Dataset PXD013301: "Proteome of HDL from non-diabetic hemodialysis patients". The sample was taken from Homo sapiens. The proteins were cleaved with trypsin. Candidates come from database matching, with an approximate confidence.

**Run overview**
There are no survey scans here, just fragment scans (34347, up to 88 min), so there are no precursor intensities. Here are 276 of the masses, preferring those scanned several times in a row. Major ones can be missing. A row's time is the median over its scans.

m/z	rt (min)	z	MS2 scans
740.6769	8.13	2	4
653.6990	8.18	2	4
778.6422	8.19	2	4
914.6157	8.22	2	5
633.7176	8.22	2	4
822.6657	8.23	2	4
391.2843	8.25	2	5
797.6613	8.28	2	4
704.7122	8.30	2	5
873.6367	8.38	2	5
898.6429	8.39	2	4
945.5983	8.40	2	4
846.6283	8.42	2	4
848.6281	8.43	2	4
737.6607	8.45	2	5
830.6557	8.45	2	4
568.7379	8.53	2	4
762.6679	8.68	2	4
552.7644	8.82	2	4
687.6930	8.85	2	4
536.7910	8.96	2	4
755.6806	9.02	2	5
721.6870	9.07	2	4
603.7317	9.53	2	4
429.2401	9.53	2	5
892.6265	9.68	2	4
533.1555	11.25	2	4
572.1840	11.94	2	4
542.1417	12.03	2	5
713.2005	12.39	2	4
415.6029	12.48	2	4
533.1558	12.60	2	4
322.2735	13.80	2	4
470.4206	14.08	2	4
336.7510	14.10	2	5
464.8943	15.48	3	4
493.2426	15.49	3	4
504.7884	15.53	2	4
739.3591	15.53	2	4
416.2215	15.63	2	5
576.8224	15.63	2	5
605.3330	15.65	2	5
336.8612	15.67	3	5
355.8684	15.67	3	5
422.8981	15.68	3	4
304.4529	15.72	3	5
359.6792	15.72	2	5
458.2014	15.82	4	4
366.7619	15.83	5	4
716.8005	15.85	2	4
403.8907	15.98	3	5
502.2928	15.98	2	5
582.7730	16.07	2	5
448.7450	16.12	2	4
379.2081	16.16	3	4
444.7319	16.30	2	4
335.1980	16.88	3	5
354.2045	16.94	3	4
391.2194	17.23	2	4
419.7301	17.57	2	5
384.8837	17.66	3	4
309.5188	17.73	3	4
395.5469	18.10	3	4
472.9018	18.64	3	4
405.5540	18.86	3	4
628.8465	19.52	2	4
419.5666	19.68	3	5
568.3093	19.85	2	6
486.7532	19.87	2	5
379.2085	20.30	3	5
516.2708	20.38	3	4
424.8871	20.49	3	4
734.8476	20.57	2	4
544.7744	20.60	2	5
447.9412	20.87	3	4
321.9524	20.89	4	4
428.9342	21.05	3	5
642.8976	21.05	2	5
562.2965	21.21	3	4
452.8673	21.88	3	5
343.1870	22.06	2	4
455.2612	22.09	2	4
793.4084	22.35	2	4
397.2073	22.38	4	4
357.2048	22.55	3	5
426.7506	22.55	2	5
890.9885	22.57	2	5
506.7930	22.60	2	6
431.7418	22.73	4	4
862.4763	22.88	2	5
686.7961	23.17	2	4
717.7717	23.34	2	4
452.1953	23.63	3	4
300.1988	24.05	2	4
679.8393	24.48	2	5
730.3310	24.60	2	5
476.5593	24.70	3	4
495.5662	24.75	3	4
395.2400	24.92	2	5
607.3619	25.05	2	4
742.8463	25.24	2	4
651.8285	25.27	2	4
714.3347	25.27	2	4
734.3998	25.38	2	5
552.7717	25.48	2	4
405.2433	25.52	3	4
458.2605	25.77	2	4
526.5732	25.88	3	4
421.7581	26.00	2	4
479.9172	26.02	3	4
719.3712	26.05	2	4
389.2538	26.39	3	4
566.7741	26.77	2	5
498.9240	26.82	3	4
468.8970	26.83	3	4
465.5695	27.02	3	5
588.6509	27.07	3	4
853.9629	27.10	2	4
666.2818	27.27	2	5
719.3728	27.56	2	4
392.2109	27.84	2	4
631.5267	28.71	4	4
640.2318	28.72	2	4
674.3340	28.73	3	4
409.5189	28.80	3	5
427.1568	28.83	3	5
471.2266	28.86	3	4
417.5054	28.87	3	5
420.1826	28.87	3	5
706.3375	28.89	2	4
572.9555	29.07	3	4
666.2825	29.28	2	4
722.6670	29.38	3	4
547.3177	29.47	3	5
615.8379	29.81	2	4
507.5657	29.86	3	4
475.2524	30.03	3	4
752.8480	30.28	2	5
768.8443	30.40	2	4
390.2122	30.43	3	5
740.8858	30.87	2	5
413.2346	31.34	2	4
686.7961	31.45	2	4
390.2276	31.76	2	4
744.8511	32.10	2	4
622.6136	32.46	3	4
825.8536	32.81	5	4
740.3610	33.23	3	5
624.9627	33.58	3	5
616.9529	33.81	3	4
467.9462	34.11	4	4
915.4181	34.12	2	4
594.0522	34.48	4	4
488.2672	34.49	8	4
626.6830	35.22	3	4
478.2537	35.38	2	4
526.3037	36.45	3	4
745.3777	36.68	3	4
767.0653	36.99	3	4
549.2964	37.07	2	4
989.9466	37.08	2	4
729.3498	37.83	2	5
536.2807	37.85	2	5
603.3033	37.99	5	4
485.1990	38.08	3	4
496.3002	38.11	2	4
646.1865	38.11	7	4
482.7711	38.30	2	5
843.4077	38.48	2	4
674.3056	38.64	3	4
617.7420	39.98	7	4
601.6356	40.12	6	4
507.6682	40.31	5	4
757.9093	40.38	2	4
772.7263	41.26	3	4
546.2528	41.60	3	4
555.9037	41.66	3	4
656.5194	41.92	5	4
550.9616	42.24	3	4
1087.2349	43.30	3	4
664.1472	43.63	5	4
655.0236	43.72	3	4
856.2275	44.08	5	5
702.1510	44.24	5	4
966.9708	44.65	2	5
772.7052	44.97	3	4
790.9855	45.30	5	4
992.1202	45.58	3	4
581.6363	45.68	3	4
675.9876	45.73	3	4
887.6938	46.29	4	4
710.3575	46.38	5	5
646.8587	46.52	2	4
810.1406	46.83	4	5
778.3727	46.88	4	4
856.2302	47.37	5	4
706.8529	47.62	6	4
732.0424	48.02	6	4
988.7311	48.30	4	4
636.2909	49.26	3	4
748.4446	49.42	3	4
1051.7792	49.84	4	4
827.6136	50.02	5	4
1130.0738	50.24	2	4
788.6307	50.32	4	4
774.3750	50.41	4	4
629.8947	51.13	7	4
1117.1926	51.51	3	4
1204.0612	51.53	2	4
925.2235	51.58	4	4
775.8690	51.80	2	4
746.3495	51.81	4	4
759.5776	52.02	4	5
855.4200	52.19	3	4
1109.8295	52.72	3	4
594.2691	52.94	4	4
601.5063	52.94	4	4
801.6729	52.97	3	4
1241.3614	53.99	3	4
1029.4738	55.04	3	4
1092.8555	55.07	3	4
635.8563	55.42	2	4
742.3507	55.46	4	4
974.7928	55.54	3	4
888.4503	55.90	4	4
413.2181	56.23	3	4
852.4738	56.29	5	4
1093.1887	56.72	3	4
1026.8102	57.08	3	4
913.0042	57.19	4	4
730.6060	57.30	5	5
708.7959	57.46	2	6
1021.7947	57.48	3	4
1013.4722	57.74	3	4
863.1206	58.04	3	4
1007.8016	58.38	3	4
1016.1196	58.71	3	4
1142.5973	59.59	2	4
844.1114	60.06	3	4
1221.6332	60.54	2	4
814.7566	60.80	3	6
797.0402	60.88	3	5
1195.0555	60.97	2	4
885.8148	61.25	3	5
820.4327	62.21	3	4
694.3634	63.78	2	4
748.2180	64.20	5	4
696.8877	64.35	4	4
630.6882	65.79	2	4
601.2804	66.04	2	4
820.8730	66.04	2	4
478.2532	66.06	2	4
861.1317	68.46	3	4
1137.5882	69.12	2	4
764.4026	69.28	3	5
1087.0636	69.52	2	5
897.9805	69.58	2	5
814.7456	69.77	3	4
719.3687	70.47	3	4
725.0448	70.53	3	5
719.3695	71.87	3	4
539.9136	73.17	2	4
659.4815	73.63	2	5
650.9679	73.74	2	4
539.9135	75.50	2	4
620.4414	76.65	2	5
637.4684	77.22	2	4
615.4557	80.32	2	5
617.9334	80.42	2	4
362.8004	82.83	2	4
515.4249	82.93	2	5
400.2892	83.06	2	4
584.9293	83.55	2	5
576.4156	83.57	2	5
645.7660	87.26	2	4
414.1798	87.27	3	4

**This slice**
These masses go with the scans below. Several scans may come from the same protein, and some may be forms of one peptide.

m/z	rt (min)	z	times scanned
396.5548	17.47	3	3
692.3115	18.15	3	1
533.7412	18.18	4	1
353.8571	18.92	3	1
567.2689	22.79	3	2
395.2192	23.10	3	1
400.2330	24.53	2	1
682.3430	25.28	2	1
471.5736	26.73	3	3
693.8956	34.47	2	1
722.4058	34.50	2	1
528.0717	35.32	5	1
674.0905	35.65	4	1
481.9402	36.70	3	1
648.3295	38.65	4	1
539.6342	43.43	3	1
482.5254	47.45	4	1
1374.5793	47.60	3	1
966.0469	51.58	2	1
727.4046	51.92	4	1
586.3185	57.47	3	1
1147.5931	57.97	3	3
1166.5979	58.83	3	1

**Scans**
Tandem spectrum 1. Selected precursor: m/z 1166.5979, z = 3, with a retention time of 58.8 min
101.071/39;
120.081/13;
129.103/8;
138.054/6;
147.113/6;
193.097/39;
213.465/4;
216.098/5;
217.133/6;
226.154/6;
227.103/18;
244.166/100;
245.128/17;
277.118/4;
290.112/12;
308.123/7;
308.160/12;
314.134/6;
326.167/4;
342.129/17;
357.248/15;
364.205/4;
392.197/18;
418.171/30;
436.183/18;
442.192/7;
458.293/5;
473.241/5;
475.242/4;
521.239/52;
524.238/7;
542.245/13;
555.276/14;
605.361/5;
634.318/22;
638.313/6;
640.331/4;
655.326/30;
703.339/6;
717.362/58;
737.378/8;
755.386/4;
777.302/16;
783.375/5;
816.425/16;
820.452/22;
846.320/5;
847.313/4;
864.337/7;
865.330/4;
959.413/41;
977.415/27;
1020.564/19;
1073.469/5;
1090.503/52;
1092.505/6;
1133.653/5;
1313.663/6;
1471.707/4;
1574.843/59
Possible peptides:
  (cam)-YSQPEDSLIPFFEITVPESQLTVSQFTLPK, favoured
Fragment matches:
| m/z | ion |
|---|---|
| 147.11 | y1 |
| 244.17 | y2 |
| 357.25 | y3 |
| 458.29 | y4 |
| 605.36 | y5 |
| 820.45 | y7 |
| 1020.56 | y9 |
| 1133.65 | y10 |
| 1574.84 | y14 |
| 308.12 | b2 |
| 436.18 | b3 |
| 777.30 | b6 |
| 864.34 | b7 |
| 977.42 | b8 |
| 1090.50 | b9 |
| 129.10 | y1-H2O |
| 226.15 | y2-H2O |
| 290.11 | b2-H2O |
| 418.17 | b3-H2O |
| 846.32 | b7-H2O |
| 847.31 | b7-NH3 |
| 959.41 | b8-H2O |
| 1073.47 | b9-NH3 |
| 193.10 | a1 |
| 216.10 | internal SQ |
| 217.13 | internal PF-CO |
| 227.10 | internal PE |
| 245.13 | internal PF |
| 277.12 | internal FE |
| 308.16 | internal VPE-H2O |
| 314.13 | internal PES |
| 326.17 | internal VPE |
| 342.13 | internal PED |
| 392.20 | internal PFF |
| 442.19 | internal SQPE |
| 521.24 | internal PFFE |
| 542.25 | internal PEDSL |
| 555.28 | internal PESQL |
| 634.32 | internal PFFEI |
| 655.33 | internal PEDSLI |
| 101.07 | immonium Q |
| 120.08 | immonium F |

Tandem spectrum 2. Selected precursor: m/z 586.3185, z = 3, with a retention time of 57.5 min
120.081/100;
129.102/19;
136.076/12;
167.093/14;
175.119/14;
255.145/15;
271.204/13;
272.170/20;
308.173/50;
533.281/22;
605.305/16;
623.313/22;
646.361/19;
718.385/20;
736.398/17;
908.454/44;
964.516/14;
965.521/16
Possible peptides:
  (cam)-HLIDSLIDFLNFPR, outside chance
  H(cam)LIDSLIDFLNFPR, outside chance
The site of the modification is ambiguous.
Fragment matches for the first candidate:
| m/z | ion |
|---|---|
| 175.12 | y1 |
| 272.17 | y2 |
| 533.28 | y4 |
| 646.36 | y5 |
| 908.45 | y7 |
| 308.17 | b2 |
| 623.31 | b5 |
| 736.40 | b6 |
| 964.52 | b8 |
| 255.15 | y2-NH3 |
| 605.31 | b5-H2O |
| 718.39 | b6-H2O |
| 167.09 | a1 |
| 120.08 | immonium F |
| 965.52 | b8 isotope |

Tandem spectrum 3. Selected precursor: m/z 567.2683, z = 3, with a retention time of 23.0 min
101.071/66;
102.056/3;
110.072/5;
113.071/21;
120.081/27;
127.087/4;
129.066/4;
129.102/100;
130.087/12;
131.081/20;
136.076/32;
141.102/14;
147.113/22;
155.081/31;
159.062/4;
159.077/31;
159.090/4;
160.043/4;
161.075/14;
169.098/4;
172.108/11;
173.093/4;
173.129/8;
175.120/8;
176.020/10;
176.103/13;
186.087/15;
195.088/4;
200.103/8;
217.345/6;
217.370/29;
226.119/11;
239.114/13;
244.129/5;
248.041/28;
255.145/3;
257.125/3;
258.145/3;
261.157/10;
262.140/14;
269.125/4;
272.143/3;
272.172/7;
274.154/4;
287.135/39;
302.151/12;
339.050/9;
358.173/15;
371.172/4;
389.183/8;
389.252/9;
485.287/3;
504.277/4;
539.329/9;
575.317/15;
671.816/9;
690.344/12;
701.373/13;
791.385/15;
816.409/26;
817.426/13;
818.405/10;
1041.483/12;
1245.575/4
Possible peptides:
  TGQAPGFSYTDAN(deam)KNK, probable
Fragment matches:
| m/z | ion |
|---|---|
| 147.11 | y1 |
| 261.16 | y2 |
| 131.08 | y2++ |
| 389.25 | y3 |
| 504.28 | y4 |
| 575.32 | y5 |
| 690.34 | y6 |
| 791.39 | y7 |
| 1041.48 | y9 |
| 1245.58 | y11 |
| 671.82 | y12++ |
| 159.08 | b2 |
| 287.14 | b3 |
| 358.17 | b4 |
| 129.10 | y1-H2O |
| 130.09 | y1-NH3 |
| 244.13 | y2-NH3 |
| 269.13 | b3-H2O |
| 226.12 | internal APG |
| 257.13 | internal GQA |
| 302.15 | internal PGF |
| 389.18 | internal PGFS |
| 101.07 | immonium Q |
| 120.08 | immonium F |
| 136.08 | immonium Y |

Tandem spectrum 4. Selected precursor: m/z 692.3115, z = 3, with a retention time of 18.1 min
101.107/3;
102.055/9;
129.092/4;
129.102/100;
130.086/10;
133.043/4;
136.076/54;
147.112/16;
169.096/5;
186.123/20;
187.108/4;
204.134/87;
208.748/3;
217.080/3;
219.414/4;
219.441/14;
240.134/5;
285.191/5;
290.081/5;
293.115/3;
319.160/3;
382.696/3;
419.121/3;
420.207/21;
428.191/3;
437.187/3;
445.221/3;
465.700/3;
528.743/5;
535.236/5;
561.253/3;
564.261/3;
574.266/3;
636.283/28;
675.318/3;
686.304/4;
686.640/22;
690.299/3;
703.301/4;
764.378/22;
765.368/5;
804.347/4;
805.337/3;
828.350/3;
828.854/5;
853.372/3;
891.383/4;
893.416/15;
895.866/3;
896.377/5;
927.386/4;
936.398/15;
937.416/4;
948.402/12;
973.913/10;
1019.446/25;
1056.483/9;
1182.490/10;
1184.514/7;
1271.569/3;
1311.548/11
Possible peptides:
  KGVC(cam)EETSGAYEKTDTDGK, secure
Fragment matches:
| m/z | ion |
|---|---|
| 147.11 | y1 |
| 204.13 | y2 |
| 319.16 | y3 |
| 420.21 | y4 |
| 535.24 | y5 |
| 636.28 | y6 |
| 764.38 | y7 |
| 382.70 | y7++ |
| 893.42 | y8 |
| 1056.48 | y9 |
| 528.74 | y9++ |
| 564.26 | y10++ |
| 1271.57 | y12 |
| 895.87 | y16++ |
| 973.91 | y18++ |
| 186.12 | b2 |
| 285.19 | b3 |
| 445.22 | b4 |
| 574.27 | b5 |
| 703.30 | b6 |
| 804.35 | b7 |
| 891.38 | b8 |
| 948.40 | b9 |
| 1019.45 | b10 |
| 1182.49 | b11 |
| 1311.55 | b12 |
| 828.35 | b15++ |
| 936.40 | b17++ |
| 129.10 | y1-H2O |
| 130.09 | y1-NH3 |
| 187.11 | y2-NH3 |
| 169.10 | b2-NH3 |
| 428.19 | b4-NH3 |
| 437.19 | b8-H2O++ |
| 465.70 | b9-H2O++ |
| 927.39 | b17-H2O++ |
| 101.11 | a1 |
| 686.30 | prec-H2O+++ |
| 686.64 | prec-NH3+++ |
| 217.08 | internal TD |
| 290.08 | internal C(cam)E |
| 419.12 | internal C(cam)EE |
| 102.06 | immonium E |
| 133.04 | immonium C(cam) |
| 136.08 | immonium Y |
| 828.85 | b15++ isotope |

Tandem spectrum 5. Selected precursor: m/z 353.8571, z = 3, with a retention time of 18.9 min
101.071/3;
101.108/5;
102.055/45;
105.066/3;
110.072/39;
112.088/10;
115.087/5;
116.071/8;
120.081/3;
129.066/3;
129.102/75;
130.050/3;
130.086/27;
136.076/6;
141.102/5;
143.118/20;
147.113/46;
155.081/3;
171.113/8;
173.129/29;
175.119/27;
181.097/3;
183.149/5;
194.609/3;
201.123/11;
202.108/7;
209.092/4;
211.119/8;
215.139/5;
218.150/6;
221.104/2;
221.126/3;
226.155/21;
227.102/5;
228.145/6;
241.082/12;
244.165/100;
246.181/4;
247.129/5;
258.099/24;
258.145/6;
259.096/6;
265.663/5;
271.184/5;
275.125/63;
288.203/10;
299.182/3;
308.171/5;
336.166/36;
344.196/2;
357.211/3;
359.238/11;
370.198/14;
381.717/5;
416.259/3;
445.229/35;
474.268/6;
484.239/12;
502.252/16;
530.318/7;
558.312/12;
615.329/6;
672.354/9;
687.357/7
Possible peptides:
  HHLGLEEPK, secure
Fragment matches:
| m/z | ion |
|---|---|
| 147.11 | y1 |
| 244.17 | y2 |
| 502.25 | y4 |
| 615.33 | y5 |
| 308.17 | y5++ |
| 672.35 | y6 |
| 275.13 | b2 |
| 194.61 | b3++ |
| 445.23 | b4 |
| 558.31 | b5 |
| 687.36 | b6 |
| 129.10 | y1-H2O |
| 130.09 | y1-NH3 |
| 226.16 | y2-H2O |
| 484.24 | y4-H2O |
| 370.20 | b3-H2O |
| 247.13 | a2 |
| 530.32 | a5 |
| 143.12 | internal LG-CO |
| 171.11 | internal LG |
| 209.09 | internal EP-H2O |
| 227.10 | internal EP |
| 101.11 | immonium K |
| 102.06 | immonium E |
| 110.07 | immonium H |

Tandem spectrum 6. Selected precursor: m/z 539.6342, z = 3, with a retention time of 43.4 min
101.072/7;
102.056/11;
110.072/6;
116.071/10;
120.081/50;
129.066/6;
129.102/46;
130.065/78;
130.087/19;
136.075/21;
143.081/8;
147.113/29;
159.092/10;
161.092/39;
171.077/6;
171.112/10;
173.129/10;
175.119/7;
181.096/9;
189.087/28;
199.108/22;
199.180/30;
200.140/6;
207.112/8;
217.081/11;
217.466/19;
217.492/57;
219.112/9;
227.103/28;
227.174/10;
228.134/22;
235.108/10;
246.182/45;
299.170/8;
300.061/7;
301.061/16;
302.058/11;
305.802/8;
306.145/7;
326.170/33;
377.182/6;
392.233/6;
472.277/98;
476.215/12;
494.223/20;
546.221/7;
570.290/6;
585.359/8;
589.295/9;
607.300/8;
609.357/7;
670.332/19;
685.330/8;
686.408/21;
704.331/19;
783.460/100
Possible peptides:
  TSSFALNLPTLPEVK, secure
Fragment matches:
| m/z | ion |
|---|---|
| 147.11 | y1 |
| 246.18 | y2 |
| 472.28 | y4 |
| 585.36 | y5 |
| 686.41 | y6 |
| 783.46 | y7 |
| 392.23 | y7++ |
| 189.09 | b2 |
| 494.22 | b5 |
| 129.10 | y1-H2O |
| 130.09 | y1-NH3 |
| 171.08 | b2-H2O |
| 476.22 | b5-H2O |
| 589.30 | b6-H2O |
| 704.33 | b7-NH3 |
| 161.09 | a2 |
| 171.11 | internal PT-CO |
| 181.10 | internal PT-H2O |
| 199.11 | internal PT |
| 200.14 | internal LN-CO |
| 207.11 | internal SF-CO |
| 219.11 | internal FA |
| 227.10 | internal PE |
| 228.13 | internal LN |
| 235.11 | internal SF |
| 299.17 | internal ALN |
| 306.15 | internal SFA |
| 326.17 | internal PEV |
| 102.06 | immonium E |
| 120.08 | immonium F |

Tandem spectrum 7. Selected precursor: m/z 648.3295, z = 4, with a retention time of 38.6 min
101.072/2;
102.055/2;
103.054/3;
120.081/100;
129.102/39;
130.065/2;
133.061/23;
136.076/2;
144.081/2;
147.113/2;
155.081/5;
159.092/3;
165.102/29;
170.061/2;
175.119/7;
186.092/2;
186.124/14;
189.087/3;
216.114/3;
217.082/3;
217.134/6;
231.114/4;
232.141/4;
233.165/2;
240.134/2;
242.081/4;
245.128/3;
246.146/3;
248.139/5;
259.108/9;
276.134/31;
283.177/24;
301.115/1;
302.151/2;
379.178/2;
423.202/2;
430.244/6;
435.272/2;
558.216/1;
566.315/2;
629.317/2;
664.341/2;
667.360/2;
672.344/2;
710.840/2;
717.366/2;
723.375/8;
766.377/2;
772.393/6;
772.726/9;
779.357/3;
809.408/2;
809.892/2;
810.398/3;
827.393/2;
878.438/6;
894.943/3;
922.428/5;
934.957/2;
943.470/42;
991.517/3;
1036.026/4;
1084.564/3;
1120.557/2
Possible peptides:
  FQFPGKPGIYTREELC(cam)TMFIR, secure
Fragment matches:
| m/z | ion |
|---|---|
| 175.12 | y1 |
| 435.27 | y3 |
| 566.32 | y4 |
| 667.36 | y5 |
| 827.39 | y6 |
| 809.89 | y12++ |
| 894.94 | y14++ |
| 943.47 | y15++ |
| 629.32 | y15+++ |
| 1036.03 | y17++ |
| 1084.56 | y18++ |
| 723.38 | y18+++ |
| 772.39 | y19+++ |
| 276.13 | b2 |
| 423.20 | b3 |
| 934.96 | y15-NH3++ |
| 259.11 | b2-NH3 |
| 248.14 | a2 |
| 155.08 | internal PG |
| 186.12 | internal GK |
| 217.13 | internal FP-CO |
| 245.13 | internal FP |
| 283.18 | internal PGK |
| 302.15 | internal FPG |
| 430.24 | internal FPGK |
| 101.07 | immonium Q |
| 102.06 | immonium E |
| 120.08 | immonium F |
| 136.08 | immonium Y |
| 772.73 | y19+++ isotope |
| 810.40 | y12++ isotope |

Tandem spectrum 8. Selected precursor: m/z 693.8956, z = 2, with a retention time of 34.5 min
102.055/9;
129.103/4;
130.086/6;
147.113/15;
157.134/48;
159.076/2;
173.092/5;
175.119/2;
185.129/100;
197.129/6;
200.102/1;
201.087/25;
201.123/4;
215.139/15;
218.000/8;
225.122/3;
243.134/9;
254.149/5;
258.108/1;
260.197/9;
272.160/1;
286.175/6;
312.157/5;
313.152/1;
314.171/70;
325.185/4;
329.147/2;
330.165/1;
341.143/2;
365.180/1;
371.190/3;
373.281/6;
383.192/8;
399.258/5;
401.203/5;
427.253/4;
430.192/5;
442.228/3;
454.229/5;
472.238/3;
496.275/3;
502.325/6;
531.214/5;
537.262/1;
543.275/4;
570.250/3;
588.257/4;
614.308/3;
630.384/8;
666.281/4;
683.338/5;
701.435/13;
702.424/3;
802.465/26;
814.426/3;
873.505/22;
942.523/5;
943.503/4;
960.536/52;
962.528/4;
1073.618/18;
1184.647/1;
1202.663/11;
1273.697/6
Possible peptides:
  IAELSATAQEIIK, secure
Fragment matches:
| m/z | ion |
|---|---|
| 147.11 | y1 |
| 260.20 | y2 |
| 373.28 | y3 |
| 502.33 | y4 |
| 630.38 | y5 |
| 802.47 | y7 |
| 873.51 | y8 |
| 960.54 | y9 |
| 1073.62 | y10 |
| 1202.66 | y11 |
| 1273.70 | y12 |
| 185.13 | b2 |
| 314.17 | b3 |
| 427.25 | b4 |
| 129.10 | y1-H2O |
| 130.09 | y1-NH3 |
| 942.52 | y9-H2O |
| 943.50 | y9-NH3 |
| 1184.65 | y11-H2O |
| 496.28 | b5-H2O |
| 157.13 | a2 |
| 286.18 | a3 |
| 399.26 | a4 |
| 159.08 | internal SA |
| 173.09 | internal AT |
| 200.10 | internal AQ |
| 201.09 | internal AE |
| 201.12 | internal LS |
| 215.14 | internal EL-CO |
| 225.12 | internal EL-H2O |
| 243.13 | internal EL |
| 254.15 | internal LSA-H2O |
| 258.11 | internal QE |
| 272.16 | internal LSA |
| 312.16 | internal ELS-H2O |
| 329.15 | internal AQE |
| 330.17 | internal ELS |
| 371.19 | internal QEI |
| 401.20 | internal AELS |
| 430.19 | internal TAQE |
| 442.23 | internal AQEI |
| 102.06 | immonium E |

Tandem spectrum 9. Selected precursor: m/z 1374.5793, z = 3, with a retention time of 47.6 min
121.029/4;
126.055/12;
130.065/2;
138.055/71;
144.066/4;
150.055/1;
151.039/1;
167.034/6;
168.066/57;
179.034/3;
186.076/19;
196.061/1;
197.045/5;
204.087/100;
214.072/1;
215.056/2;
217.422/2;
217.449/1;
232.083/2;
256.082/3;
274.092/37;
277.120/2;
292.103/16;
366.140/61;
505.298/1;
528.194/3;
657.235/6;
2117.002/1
Possible peptides: unknown

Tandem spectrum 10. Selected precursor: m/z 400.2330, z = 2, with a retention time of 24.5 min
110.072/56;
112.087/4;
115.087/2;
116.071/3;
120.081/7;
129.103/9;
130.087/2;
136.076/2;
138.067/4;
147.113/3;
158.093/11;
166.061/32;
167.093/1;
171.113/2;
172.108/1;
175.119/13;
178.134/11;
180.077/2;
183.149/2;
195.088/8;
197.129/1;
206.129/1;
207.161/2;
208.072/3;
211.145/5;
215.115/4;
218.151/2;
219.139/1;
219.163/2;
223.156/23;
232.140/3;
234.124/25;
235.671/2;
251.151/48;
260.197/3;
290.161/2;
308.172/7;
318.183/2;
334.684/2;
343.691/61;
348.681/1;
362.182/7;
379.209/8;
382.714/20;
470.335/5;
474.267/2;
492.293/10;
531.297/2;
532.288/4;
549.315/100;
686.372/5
Possible peptides:
  LHGLFGR, secure
Fragment matches:
| m/z | ion |
|---|---|
| 175.12 | y1 |
| 232.14 | y2 |
| 379.21 | y3 |
| 492.29 | y4 |
| 549.32 | y5 |
| 686.37 | y6 |
| 343.69 | y6++ |
| 251.15 | b2 |
| 308.17 | b3 |
| 158.09 | y1-NH3 |
| 215.12 | y2-NH3 |
| 362.18 | y3-NH3 |
| 532.29 | y5-NH3 |
| 290.16 | b3-H2O |
| 223.16 | a2 |
| 167.09 | internal HG-CO |
| 171.11 | internal GL |
| 195.09 | internal HG |
| 318.18 | internal GLF |
| 110.07 | immonium H |
| 112.09 | immonium R-NH3 |
| 120.08 | immonium F |

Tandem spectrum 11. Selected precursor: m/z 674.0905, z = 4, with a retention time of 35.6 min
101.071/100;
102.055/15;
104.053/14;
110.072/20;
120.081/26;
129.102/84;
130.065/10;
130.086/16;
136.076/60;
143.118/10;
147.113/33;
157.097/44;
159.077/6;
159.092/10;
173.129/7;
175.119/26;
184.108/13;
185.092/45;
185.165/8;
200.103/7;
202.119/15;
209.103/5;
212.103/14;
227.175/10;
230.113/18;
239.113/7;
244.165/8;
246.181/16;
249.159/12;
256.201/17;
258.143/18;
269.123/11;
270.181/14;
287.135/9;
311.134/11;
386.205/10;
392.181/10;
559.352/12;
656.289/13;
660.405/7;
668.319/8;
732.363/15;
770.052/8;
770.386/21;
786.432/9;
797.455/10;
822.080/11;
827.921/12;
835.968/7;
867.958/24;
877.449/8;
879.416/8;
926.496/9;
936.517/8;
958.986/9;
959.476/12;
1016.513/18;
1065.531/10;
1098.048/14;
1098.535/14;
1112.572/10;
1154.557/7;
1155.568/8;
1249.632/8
Possible peptides:
  (cam)-ATGVLYDYVNKYHWEHTGLTLR, uncertain
Fragment matches:
| m/z | ion |
|---|---|
| 175.12 | y1 |
| 559.35 | y5 |
| 660.41 | y6 |
| 797.46 | y7 |
| 926.50 | y8 |
| 1112.57 | y9 |
| 1249.63 | y10 |
| 827.92 | y13++ |
| 877.45 | y14++ |
| 958.99 | y15++ |
| 1016.51 | y16++ |
| 1098.05 | y17++ |
| 732.36 | y17+++ |
| 1154.56 | y18++ |
| 770.05 | y18+++ |
| 822.08 | y20+++ |
| 230.11 | b2 |
| 287.14 | b3 |
| 386.21 | b4 |
| 212.10 | b2-H2O |
| 269.12 | b3-H2O |
| 101.07 | a1 |
| 202.12 | a2 |
| 129.10 | internal GV-CO |
| 157.10 | internal GV |
| 159.08 | internal TG |
| 239.11 | internal HT |
| 258.14 | internal TGV |
| 270.18 | internal GVL |
| 392.18 | internal LYD |
| 102.06 | immonium E |
| 110.07 | immonium H |
| 136.08 | immonium Y |
| 159.09 | immonium W |
| 770.39 | y18+++ isotope |

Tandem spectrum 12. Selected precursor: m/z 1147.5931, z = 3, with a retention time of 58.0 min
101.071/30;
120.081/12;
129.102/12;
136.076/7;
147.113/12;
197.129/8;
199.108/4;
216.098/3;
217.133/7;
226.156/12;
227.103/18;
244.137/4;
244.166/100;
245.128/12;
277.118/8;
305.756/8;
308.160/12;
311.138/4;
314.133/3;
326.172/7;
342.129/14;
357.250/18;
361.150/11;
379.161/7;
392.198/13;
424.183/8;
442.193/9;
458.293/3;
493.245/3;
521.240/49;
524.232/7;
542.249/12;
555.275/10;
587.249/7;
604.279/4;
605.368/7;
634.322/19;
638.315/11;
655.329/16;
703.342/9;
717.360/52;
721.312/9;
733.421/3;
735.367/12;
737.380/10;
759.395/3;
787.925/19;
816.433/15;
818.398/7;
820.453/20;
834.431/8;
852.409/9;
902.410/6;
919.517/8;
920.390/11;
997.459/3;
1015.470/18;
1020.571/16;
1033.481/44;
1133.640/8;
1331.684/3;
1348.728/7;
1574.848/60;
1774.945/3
Possible peptides:
  YSQPEDSLIPFFEITVPESQLTVSQFTLPK, secure
Fragment matches:
| m/z | ion |
|---|---|
| 147.11 | y1 |
| 244.17 | y2 |
| 357.25 | y3 |
| 458.29 | y4 |
| 605.37 | y5 |
| 733.42 | y6 |
| 820.45 | y7 |
| 919.52 | y8 |
| 1020.57 | y9 |
| 1133.64 | y10 |
| 1348.73 | y12 |
| 1574.85 | y14 |
| 787.93 | y14++ |
| 1774.95 | y16 |
| 379.16 | b3 |
| 920.39 | b8 |
| 1033.48 | b9 |
| 129.10 | y1-H2O |
| 226.16 | y2-H2O |
| 361.15 | b3-H2O |
| 587.25 | b5-H2O |
| 1015.47 | b9-H2O |
| 197.13 | internal VP |
| 199.11 | internal PE-CO |
| 216.10 | internal SQ |
| 217.13 | internal PF-CO |
| 227.10 | internal PE |
| 245.13 | internal PF |
| 277.12 | internal FE |
| 308.16 | internal VPE-H2O |
| 314.13 | internal PES |
| 326.17 | internal VPE |
| 342.13 | internal PED |
| 392.20 | internal PFF |
| 424.18 | internal FFE |
| 442.19 | internal SQPE |
| 521.24 | internal PFFE |
| 555.28 | internal PESQL |
| 634.32 | internal PFFEI |
| 655.33 | internal PEDSLI |
| 735.37 | internal PFFEIT |
| 101.07 | immonium Q |
| 120.08 | immonium F |
| 136.08 | immonium Y |

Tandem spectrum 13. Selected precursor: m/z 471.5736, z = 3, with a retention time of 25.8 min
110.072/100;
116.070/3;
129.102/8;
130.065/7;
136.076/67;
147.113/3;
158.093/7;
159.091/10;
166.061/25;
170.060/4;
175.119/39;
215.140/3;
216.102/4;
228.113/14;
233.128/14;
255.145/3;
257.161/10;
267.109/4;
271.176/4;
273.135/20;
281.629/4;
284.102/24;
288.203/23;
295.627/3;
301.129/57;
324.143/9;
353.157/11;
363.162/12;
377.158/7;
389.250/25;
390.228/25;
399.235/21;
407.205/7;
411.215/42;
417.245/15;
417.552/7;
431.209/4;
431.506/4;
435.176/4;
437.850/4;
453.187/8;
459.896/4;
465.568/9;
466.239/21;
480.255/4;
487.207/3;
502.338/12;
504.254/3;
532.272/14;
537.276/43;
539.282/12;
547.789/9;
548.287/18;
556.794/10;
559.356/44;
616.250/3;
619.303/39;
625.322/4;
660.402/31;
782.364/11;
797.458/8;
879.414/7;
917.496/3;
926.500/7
Possible peptides:
  YHWEHTGLTLR, secure
Fragment matches:
| m/z | ion |
|---|---|
| 175.12 | y1 |
| 288.20 | y2 |
| 389.25 | y3 |
| 502.34 | y4 |
| 559.36 | y5 |
| 660.40 | y6 |
| 797.46 | y7 |
| 399.24 | y7++ |
| 926.50 | y8 |
| 556.79 | y9++ |
| 625.32 | y10++ |
| 301.13 | b2 |
| 487.21 | b3 |
| 616.25 | b4 |
| 377.16 | b5++ |
| 158.09 | y1-NH3 |
| 271.18 | y2-NH3 |
| 390.23 | y7-H2O++ |
| 547.79 | y9-H2O++ |
| 548.29 | y9-NH3++ |
| 273.14 | a2 |
| 465.57 | prec-H2O+++ |
| 215.14 | internal LT |
| 267.11 | internal EH |
| 324.14 | internal HW |
| 435.18 | internal HWE-H2O |
| 453.19 | internal HWE |
| 110.07 | immonium H |
| 136.08 | immonium Y |
| 159.09 | immonium W |

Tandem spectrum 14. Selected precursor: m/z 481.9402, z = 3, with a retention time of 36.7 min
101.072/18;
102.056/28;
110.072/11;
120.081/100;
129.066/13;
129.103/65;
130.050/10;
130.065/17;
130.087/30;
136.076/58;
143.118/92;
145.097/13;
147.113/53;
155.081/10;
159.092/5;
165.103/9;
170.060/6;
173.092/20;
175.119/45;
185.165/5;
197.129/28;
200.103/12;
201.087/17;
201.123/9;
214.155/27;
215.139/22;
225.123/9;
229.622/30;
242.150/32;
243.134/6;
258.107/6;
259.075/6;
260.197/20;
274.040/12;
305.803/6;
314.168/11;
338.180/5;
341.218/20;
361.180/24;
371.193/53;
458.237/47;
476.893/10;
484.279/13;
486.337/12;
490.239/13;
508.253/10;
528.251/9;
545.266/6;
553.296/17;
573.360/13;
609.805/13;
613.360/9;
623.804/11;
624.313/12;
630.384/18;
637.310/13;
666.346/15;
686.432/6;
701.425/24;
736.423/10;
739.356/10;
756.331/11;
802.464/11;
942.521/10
Relative to scan 8, this peptide measures about 57.02 Da heavier. Recurring here: that scan's y1, y2, y5 and y7. Shifted by that mass: scan 8's b2 to 242.15, b3 to 371.19, b4 to 484.28.
Possible peptides:
  (cam)-IAELSATAQEIIK, favoured
Fragment matches:
| m/z | ion |
|---|---|
| 147.11 | y1 |
| 260.20 | y2 |
| 630.38 | y5 |
| 701.43 | y6 |
| 802.46 | y7 |
| 242.15 | b2 |
| 371.19 | b3 |
| 484.28 | b4 |
| 129.10 | y1-H2O |
| 130.09 | y1-NH3 |
| 613.36 | y5-NH3 |
| 942.52 | y9-H2O |
| 553.30 | b5-H2O |
| 143.12 | a1 |
| 214.16 | a2 |
| 101.07 | immonium Q |
| 102.06 | immonium E |

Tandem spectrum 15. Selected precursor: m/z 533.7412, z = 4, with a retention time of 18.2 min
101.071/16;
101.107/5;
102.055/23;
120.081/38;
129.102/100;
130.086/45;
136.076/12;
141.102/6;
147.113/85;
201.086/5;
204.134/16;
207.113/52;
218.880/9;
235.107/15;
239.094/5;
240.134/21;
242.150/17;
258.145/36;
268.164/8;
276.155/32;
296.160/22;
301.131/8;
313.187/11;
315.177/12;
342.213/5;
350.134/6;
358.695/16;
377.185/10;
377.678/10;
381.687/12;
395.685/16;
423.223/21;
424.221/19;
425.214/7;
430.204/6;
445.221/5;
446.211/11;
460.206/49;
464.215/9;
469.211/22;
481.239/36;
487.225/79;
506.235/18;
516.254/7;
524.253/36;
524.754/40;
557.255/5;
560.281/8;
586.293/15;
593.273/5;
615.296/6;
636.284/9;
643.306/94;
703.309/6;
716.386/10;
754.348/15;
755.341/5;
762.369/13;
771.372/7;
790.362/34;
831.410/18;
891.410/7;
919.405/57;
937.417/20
Possible peptides:
  KGVC(cam)EETSGAYEK(cam)TDTDGK, outside chance
  KGVC(cam)EETSGAYE(cam)KTDTDGK, outside chance
The site of the modification is ambiguous.
Fragment matches for the first candidate:
| m/z | ion |
|---|---|
| 147.11 | y1 |
| 204.13 | y2 |
| 636.28 | y6 |
| 557.26 | y9++ |
| 445.22 | b4 |
| 703.31 | b6 |
| 129.10 | y1-H2O |
| 130.09 | y1-NH3 |
| 268.16 | b3-NH3 |
| 790.36 | b14-H2O++ |
| 101.11 | a1 |
| 102.06 | immonium E |
| 136.08 | immonium Y |

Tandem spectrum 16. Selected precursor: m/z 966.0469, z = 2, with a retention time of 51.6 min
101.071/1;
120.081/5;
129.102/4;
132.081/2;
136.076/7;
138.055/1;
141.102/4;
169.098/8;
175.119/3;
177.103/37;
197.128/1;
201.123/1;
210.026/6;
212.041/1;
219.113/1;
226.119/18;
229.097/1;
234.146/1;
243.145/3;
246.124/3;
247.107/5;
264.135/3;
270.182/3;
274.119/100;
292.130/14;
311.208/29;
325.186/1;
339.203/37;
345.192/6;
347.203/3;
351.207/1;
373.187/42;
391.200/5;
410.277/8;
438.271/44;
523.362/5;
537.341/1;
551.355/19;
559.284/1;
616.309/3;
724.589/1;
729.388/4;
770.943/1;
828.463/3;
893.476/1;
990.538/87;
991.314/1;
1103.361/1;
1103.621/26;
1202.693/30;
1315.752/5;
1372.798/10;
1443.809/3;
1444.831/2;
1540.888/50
Possible peptides:
  (cam)-FSVPAGIVIPSFQALTAR, uncertain
Fragment matches:
| m/z | ion |
|---|---|
| 175.12 | y1 |
| 347.20 | y3 |
| 893.48 | y8 |
| 990.54 | y9 |
| 1103.62 | y10 |
| 1202.69 | y11 |
| 1315.75 | y12 |
| 1372.80 | y13 |
| 1443.81 | y14 |
| 1540.89 | y15 |
| 770.94 | y15++ |
| 292.13 | b2 |
| 391.20 | b3 |
| 559.28 | b5 |
| 616.31 | b6 |
| 729.39 | b7 |
| 828.46 | b8 |
| 274.12 | b2-H2O |
| 373.19 | b3-H2O |
| 177.10 | a1 |
| 264.14 | a2 |
| 141.10 | internal PA-CO |
| 169.10 | internal PA |
| 197.13 | internal VP |
| 226.12 | internal PAG |
| 270.18 | internal GIV |
| 325.19 | internal VPAG |
| 339.20 | internal PAGI |
| 438.27 | internal PAGIV |
| 551.36 | internal PAGIVI |
| 101.07 | immonium Q |
| 120.08 | immonium F |

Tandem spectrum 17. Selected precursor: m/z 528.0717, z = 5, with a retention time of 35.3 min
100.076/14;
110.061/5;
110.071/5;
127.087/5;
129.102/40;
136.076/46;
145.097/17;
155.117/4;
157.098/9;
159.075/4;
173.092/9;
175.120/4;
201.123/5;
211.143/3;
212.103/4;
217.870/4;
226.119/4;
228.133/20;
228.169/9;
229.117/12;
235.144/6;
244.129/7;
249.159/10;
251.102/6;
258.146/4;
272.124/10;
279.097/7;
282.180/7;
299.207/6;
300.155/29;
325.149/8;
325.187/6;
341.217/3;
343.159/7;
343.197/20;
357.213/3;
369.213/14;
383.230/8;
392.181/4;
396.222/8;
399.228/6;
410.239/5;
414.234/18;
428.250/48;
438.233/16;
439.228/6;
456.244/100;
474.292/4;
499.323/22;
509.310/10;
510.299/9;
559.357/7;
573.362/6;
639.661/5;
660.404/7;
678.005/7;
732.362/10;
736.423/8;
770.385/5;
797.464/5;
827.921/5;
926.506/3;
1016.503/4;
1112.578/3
Against scan 13, this peptide measures about 1223.62 Da heavier. Recurring here: that scan's y1, y5, y6, y7 and y8.
Possible peptides:
  ATGVLYDYVNKYHWEHTGLTLR, secure
Fragment matches:
| m/z | ion |
|---|---|
| 175.12 | y1 |
| 559.36 | y5 |
| 660.40 | y6 |
| 797.46 | y7 |
| 926.51 | y8 |
| 1112.58 | y9 |
| 827.92 | y13++ |
| 639.66 | y15+++ |
| 1016.50 | y16++ |
| 678.01 | y16+++ |
| 732.36 | y17+++ |
| 173.09 | b2 |
| 212.10 | b3-H2O |
| 145.10 | a2 |
| 258.15 | internal TGV |
| 392.18 | internal LYD |
| 110.07 | immonium H |
| 136.08 | immonium Y |

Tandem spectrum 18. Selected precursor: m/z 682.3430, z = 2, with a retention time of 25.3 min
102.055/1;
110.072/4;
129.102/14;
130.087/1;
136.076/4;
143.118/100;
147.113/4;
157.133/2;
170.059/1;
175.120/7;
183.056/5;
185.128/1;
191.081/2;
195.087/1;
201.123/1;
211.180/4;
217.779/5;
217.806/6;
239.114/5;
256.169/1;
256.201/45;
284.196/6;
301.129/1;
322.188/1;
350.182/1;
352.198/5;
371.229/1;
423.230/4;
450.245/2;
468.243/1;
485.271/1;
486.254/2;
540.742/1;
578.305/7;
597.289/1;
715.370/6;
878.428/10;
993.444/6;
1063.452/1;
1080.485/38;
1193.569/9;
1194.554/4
Possible peptides:
  (cam)-IISDYHQQFR, probable
Fragment matches:
| m/z | ion |
|---|---|
| 175.12 | y1 |
| 322.19 | y2 |
| 450.25 | y3 |
| 578.31 | y4 |
| 715.37 | y5 |
| 878.43 | y6 |
| 993.44 | y7 |
| 1080.49 | y8 |
| 540.74 | y8++ |
| 1193.57 | y9 |
| 597.29 | y9++ |
| 284.20 | b2 |
| 371.23 | b3 |
| 486.25 | b4 |
| 1063.45 | y8-NH3 |
| 468.24 | b4-H2O |
| 143.12 | a1 |
| 256.20 | a2 |
| 201.12 | internal IS |
| 301.13 | internal YH |
| 110.07 | immonium H |
| 136.08 | immonium Y |

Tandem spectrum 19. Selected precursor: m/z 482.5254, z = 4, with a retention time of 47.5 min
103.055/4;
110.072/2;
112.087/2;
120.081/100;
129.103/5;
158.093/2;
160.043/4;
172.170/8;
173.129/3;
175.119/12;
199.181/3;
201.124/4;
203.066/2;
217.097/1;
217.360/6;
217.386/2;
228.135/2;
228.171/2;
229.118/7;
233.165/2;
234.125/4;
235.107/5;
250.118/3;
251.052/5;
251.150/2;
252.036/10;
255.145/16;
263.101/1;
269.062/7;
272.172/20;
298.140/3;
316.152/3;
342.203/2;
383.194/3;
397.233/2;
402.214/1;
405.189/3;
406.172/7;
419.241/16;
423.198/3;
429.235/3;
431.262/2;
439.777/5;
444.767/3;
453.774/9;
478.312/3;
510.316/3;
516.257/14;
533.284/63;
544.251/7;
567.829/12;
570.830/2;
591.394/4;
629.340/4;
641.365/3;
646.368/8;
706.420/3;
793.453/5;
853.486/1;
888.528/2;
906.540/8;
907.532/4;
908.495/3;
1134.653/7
Possible peptides:
  VKHLIDSLIDFLNFPR, secure
Fragment matches:
| m/z | ion |
|---|---|
| 175.12 | y1 |
| 272.17 | y2 |
| 419.24 | y3 |
| 533.28 | y4 |
| 646.37 | y5 |
| 228.17 | b2 |
| 478.31 | b4 |
| 591.39 | b5 |
| 706.42 | b6 |
| 793.45 | b7 |
| 397.23 | b7++ |
| 906.54 | b8 |
| 453.77 | b8++ |
| 510.32 | b9++ |
| 1134.65 | b10 |
| 567.83 | b10++ |
| 641.37 | b11++ |
| 158.09 | y1-NH3 |
| 255.15 | y2-NH3 |
| 402.21 | y3-NH3 |
| 516.26 | y4-NH3 |
| 629.34 | y5-NH3 |
| 888.53 | b8-H2O |
| 444.77 | b8-H2O++ |
| 173.13 | internal SL-CO |
| 201.12 | internal SL |
| 203.07 | internal DS |
| 228.14 | internal LN |
| 229.12 | internal ID |
| 235.11 | internal DF-CO |
| 251.15 | internal HL |
| 263.10 | internal DF |
| 298.14 | internal IDS-H2O |
| 316.15 | internal IDS |
| 342.20 | internal LID |
| 429.24 | internal LIDS |
| 110.07 | immonium H |
| 112.09 | immonium R-NH3 |
| 120.08 | immonium F |

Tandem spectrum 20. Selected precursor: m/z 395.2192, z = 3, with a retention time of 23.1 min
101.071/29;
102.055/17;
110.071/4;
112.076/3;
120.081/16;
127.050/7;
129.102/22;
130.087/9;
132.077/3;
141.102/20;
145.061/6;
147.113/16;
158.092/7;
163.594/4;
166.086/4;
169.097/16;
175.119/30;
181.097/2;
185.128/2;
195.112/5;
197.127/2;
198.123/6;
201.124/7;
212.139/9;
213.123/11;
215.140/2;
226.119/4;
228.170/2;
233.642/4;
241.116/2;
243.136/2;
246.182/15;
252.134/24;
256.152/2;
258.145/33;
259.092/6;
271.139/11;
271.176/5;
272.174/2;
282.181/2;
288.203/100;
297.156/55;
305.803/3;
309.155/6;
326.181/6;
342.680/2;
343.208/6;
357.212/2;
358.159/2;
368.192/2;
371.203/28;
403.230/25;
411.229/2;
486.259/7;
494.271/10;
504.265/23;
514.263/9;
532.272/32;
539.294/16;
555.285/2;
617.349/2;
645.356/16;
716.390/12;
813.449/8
Possible peptides: no confident match

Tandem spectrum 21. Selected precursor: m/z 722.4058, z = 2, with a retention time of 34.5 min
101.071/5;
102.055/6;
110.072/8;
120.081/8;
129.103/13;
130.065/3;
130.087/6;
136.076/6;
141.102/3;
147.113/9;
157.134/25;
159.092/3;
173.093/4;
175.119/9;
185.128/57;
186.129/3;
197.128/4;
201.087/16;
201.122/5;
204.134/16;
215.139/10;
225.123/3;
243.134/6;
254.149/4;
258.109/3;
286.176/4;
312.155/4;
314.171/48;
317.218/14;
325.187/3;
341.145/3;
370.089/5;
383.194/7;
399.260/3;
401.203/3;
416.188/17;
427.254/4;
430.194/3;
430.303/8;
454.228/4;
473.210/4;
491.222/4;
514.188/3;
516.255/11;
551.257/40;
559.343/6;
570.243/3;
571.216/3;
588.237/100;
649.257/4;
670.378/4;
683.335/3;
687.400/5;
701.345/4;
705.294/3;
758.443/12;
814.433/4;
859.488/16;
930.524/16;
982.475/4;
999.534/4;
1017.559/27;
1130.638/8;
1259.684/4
Possible peptides: unassigned

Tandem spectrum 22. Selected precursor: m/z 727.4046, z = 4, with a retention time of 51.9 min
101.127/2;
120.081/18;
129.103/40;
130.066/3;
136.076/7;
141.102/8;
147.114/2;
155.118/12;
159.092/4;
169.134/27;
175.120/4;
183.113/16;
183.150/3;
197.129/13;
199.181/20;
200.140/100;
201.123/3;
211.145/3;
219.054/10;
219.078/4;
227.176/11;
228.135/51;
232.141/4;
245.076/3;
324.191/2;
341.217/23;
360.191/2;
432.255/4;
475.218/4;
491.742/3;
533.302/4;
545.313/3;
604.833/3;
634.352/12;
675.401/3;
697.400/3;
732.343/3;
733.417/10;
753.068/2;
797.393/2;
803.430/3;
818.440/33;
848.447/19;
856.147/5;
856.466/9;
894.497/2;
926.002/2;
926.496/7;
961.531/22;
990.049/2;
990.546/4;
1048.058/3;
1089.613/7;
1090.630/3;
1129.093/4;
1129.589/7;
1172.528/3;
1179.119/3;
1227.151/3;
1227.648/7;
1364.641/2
Possible peptides:
  NIILPVYDKSLWDFLKLDVTTSIGR, secure
Fragment matches:
| m/z | ion |
|---|---|
| 175.12 | y1 |
| 232.14 | y2 |
| 432.26 | y4 |
| 533.30 | y5 |
| 634.35 | y6 |
| 733.42 | y7 |
| 848.45 | y8 |
| 961.53 | y9 |
| 1089.61 | y10 |
| 545.31 | y10++ |
| 675.40 | y12++ |
| 926.00 | y16++ |
| 990.05 | y17++ |
| 1129.09 | y19++ |
| 753.07 | y19+++ |
| 1227.15 | y21++ |
| 818.44 | y21+++ |
| 856.15 | y22+++ |
| 228.14 | b2 |
| 341.22 | b3 |
| 324.19 | b3-NH3 |
| 200.14 | a2 |
| 169.13 | internal PV-CO |
| 183.11 | internal SL-H2O |
| 183.15 | internal LP-CO |
| 197.13 | internal PV |
| 199.18 | internal II-CO |
| 201.12 | internal SL |
| 211.15 | internal LP |
| 227.18 | internal II |
| 360.19 | internal PVY |
| 475.22 | internal PVYD |
| 120.08 | immonium F |
| 136.08 | immonium Y |
| 159.09 | immonium W |
| 990.55 | y17++ isotope |
| 1129.59 | y19++ isotope |
| 1227.65 | y21++ isotope |

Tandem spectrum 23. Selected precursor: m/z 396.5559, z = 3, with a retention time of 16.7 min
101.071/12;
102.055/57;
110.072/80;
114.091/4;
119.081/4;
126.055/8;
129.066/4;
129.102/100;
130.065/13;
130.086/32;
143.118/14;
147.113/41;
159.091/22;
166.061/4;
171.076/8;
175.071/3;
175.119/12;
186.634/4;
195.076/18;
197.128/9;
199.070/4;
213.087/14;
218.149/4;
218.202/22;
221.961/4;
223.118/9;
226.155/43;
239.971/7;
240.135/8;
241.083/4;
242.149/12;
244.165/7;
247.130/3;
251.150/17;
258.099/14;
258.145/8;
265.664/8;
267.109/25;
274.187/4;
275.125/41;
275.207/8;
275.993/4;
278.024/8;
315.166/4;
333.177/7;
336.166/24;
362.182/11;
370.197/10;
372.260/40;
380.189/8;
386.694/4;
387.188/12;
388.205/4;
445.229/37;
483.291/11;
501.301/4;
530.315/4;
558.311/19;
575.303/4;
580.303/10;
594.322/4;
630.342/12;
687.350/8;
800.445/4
Relative to scan 5, this peptide measures about 128.10 Da heavier. The peaks in common include that scan's b2, b4, b5, b6 and y1. Moved by the same mass: that scan's y2 to 372.26 (y3 here), y4 to 630.34 (y5 here), y6 to 800.45 (y7 here).
Possible peptides:
  HHLGLEEPKK, secure
Fragment matches:
| m/z | ion |
|---|---|
| 147.11 | y1 |
| 275.21 | y2 |
| 372.26 | y3 |
| 186.63 | y3++ |
| 501.30 | y4 |
| 630.34 | y5 |
| 800.45 | y7 |
| 275.13 | b2 |
| 388.21 | b3 |
| 445.23 | b4 |
| 223.12 | b4++ |
| 558.31 | b5 |
| 687.35 | b6 |
| 129.10 | y1-H2O |
| 130.09 | y1-NH3 |
| 483.29 | y4-H2O |
| 242.15 | y4-H2O++ |
| 370.20 | b3-H2O |
| 247.13 | a2 |
| 530.32 | a5 |
| 102.06 | immonium E |
| 110.07 | immonium H |

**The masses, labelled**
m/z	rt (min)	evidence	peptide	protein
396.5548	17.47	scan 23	HHLGLEEPKK	IGFBP2
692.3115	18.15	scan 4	KGVC(cam)EETSGAYEKTDTDGK	AMBP
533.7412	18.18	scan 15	KGVC(cam)EETSGAYEK(cam)TDTDGK (only a guess)	AMBP, if the peptide is right
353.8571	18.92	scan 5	HHLGLEEPK	IGFBP2
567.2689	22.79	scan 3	TGQAPGFSYTDAN(deam)KNK	CYCS of Bos taurus, a contaminant
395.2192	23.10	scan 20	unknown	-
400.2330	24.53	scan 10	LHGLFGR	CYCS of Bos taurus, a contaminant
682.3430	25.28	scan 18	(cam)-IISDYHQQFR	APOB
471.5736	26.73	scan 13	YHWEHTGLTLR	APOB
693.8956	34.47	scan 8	IAELSATAQEIIK	APOB
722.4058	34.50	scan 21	unknown	-
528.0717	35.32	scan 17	ATGVLYDYVNKYHWEHTGLTLR	APOB
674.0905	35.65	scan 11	(cam)-ATGVLYDYVNKYHWEHTGLTLR (uncertain)	APOB, if the peptide is right
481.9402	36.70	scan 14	(cam)-IAELSATAQEIIK (uncertain)	APOB, if the peptide is right
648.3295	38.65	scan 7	FQFPGKPGIYTREELC(cam)TMFIR	APOB
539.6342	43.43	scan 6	TSSFALNLPTLPEVK	APOB
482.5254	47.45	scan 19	VKHLIDSLIDFLNFPR	APOB
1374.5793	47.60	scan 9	unknown	-
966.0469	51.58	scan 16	(cam)-FSVPAGIVIPSFQALTAR (only a guess)	APOB, if the peptide is right
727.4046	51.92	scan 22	NIILPVYDKSLWDFLKLDVTTSIGR	APOB
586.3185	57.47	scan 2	(cam)-HLIDSLIDFLNFPR (only a guess)	APOB, if the peptide is right
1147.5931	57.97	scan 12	YSQPEDSLIPFFEITVPESQLTVSQFTLPK	APOB
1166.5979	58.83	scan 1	(cam)-YSQPEDSLIPFFEITVPESQLTVSQFTLPK (uncertain)	APOB, if the peptide is right

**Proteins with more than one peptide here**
- Scans 3 and 10: 2 peptides of Cytochrome c (CYCS, P62894, Bos taurus), a common contaminant. These scans cover residues 33-39 and 41-56 of its 105 residues.
- Scans 5 and 23: 2 peptides of Insulin-like growth factor-binding protein 2 (IGFBP2, P18065). These scans cover residues 208-217 of its 325 residues.
- Scans 6, 7, 8, 12, 13, 17, 18, 19 and 22: 9 peptides of Apolipoprotein B-100 (APOB, P04114). These scans cover residues 3674-3698, 3776-3790, 3800-3829, 4077-4098, 4186-4222, 4466-4478 and 4487-4496 of its 4563 residues. Scans 1, 2, 11, 14 and 16 may belong here too.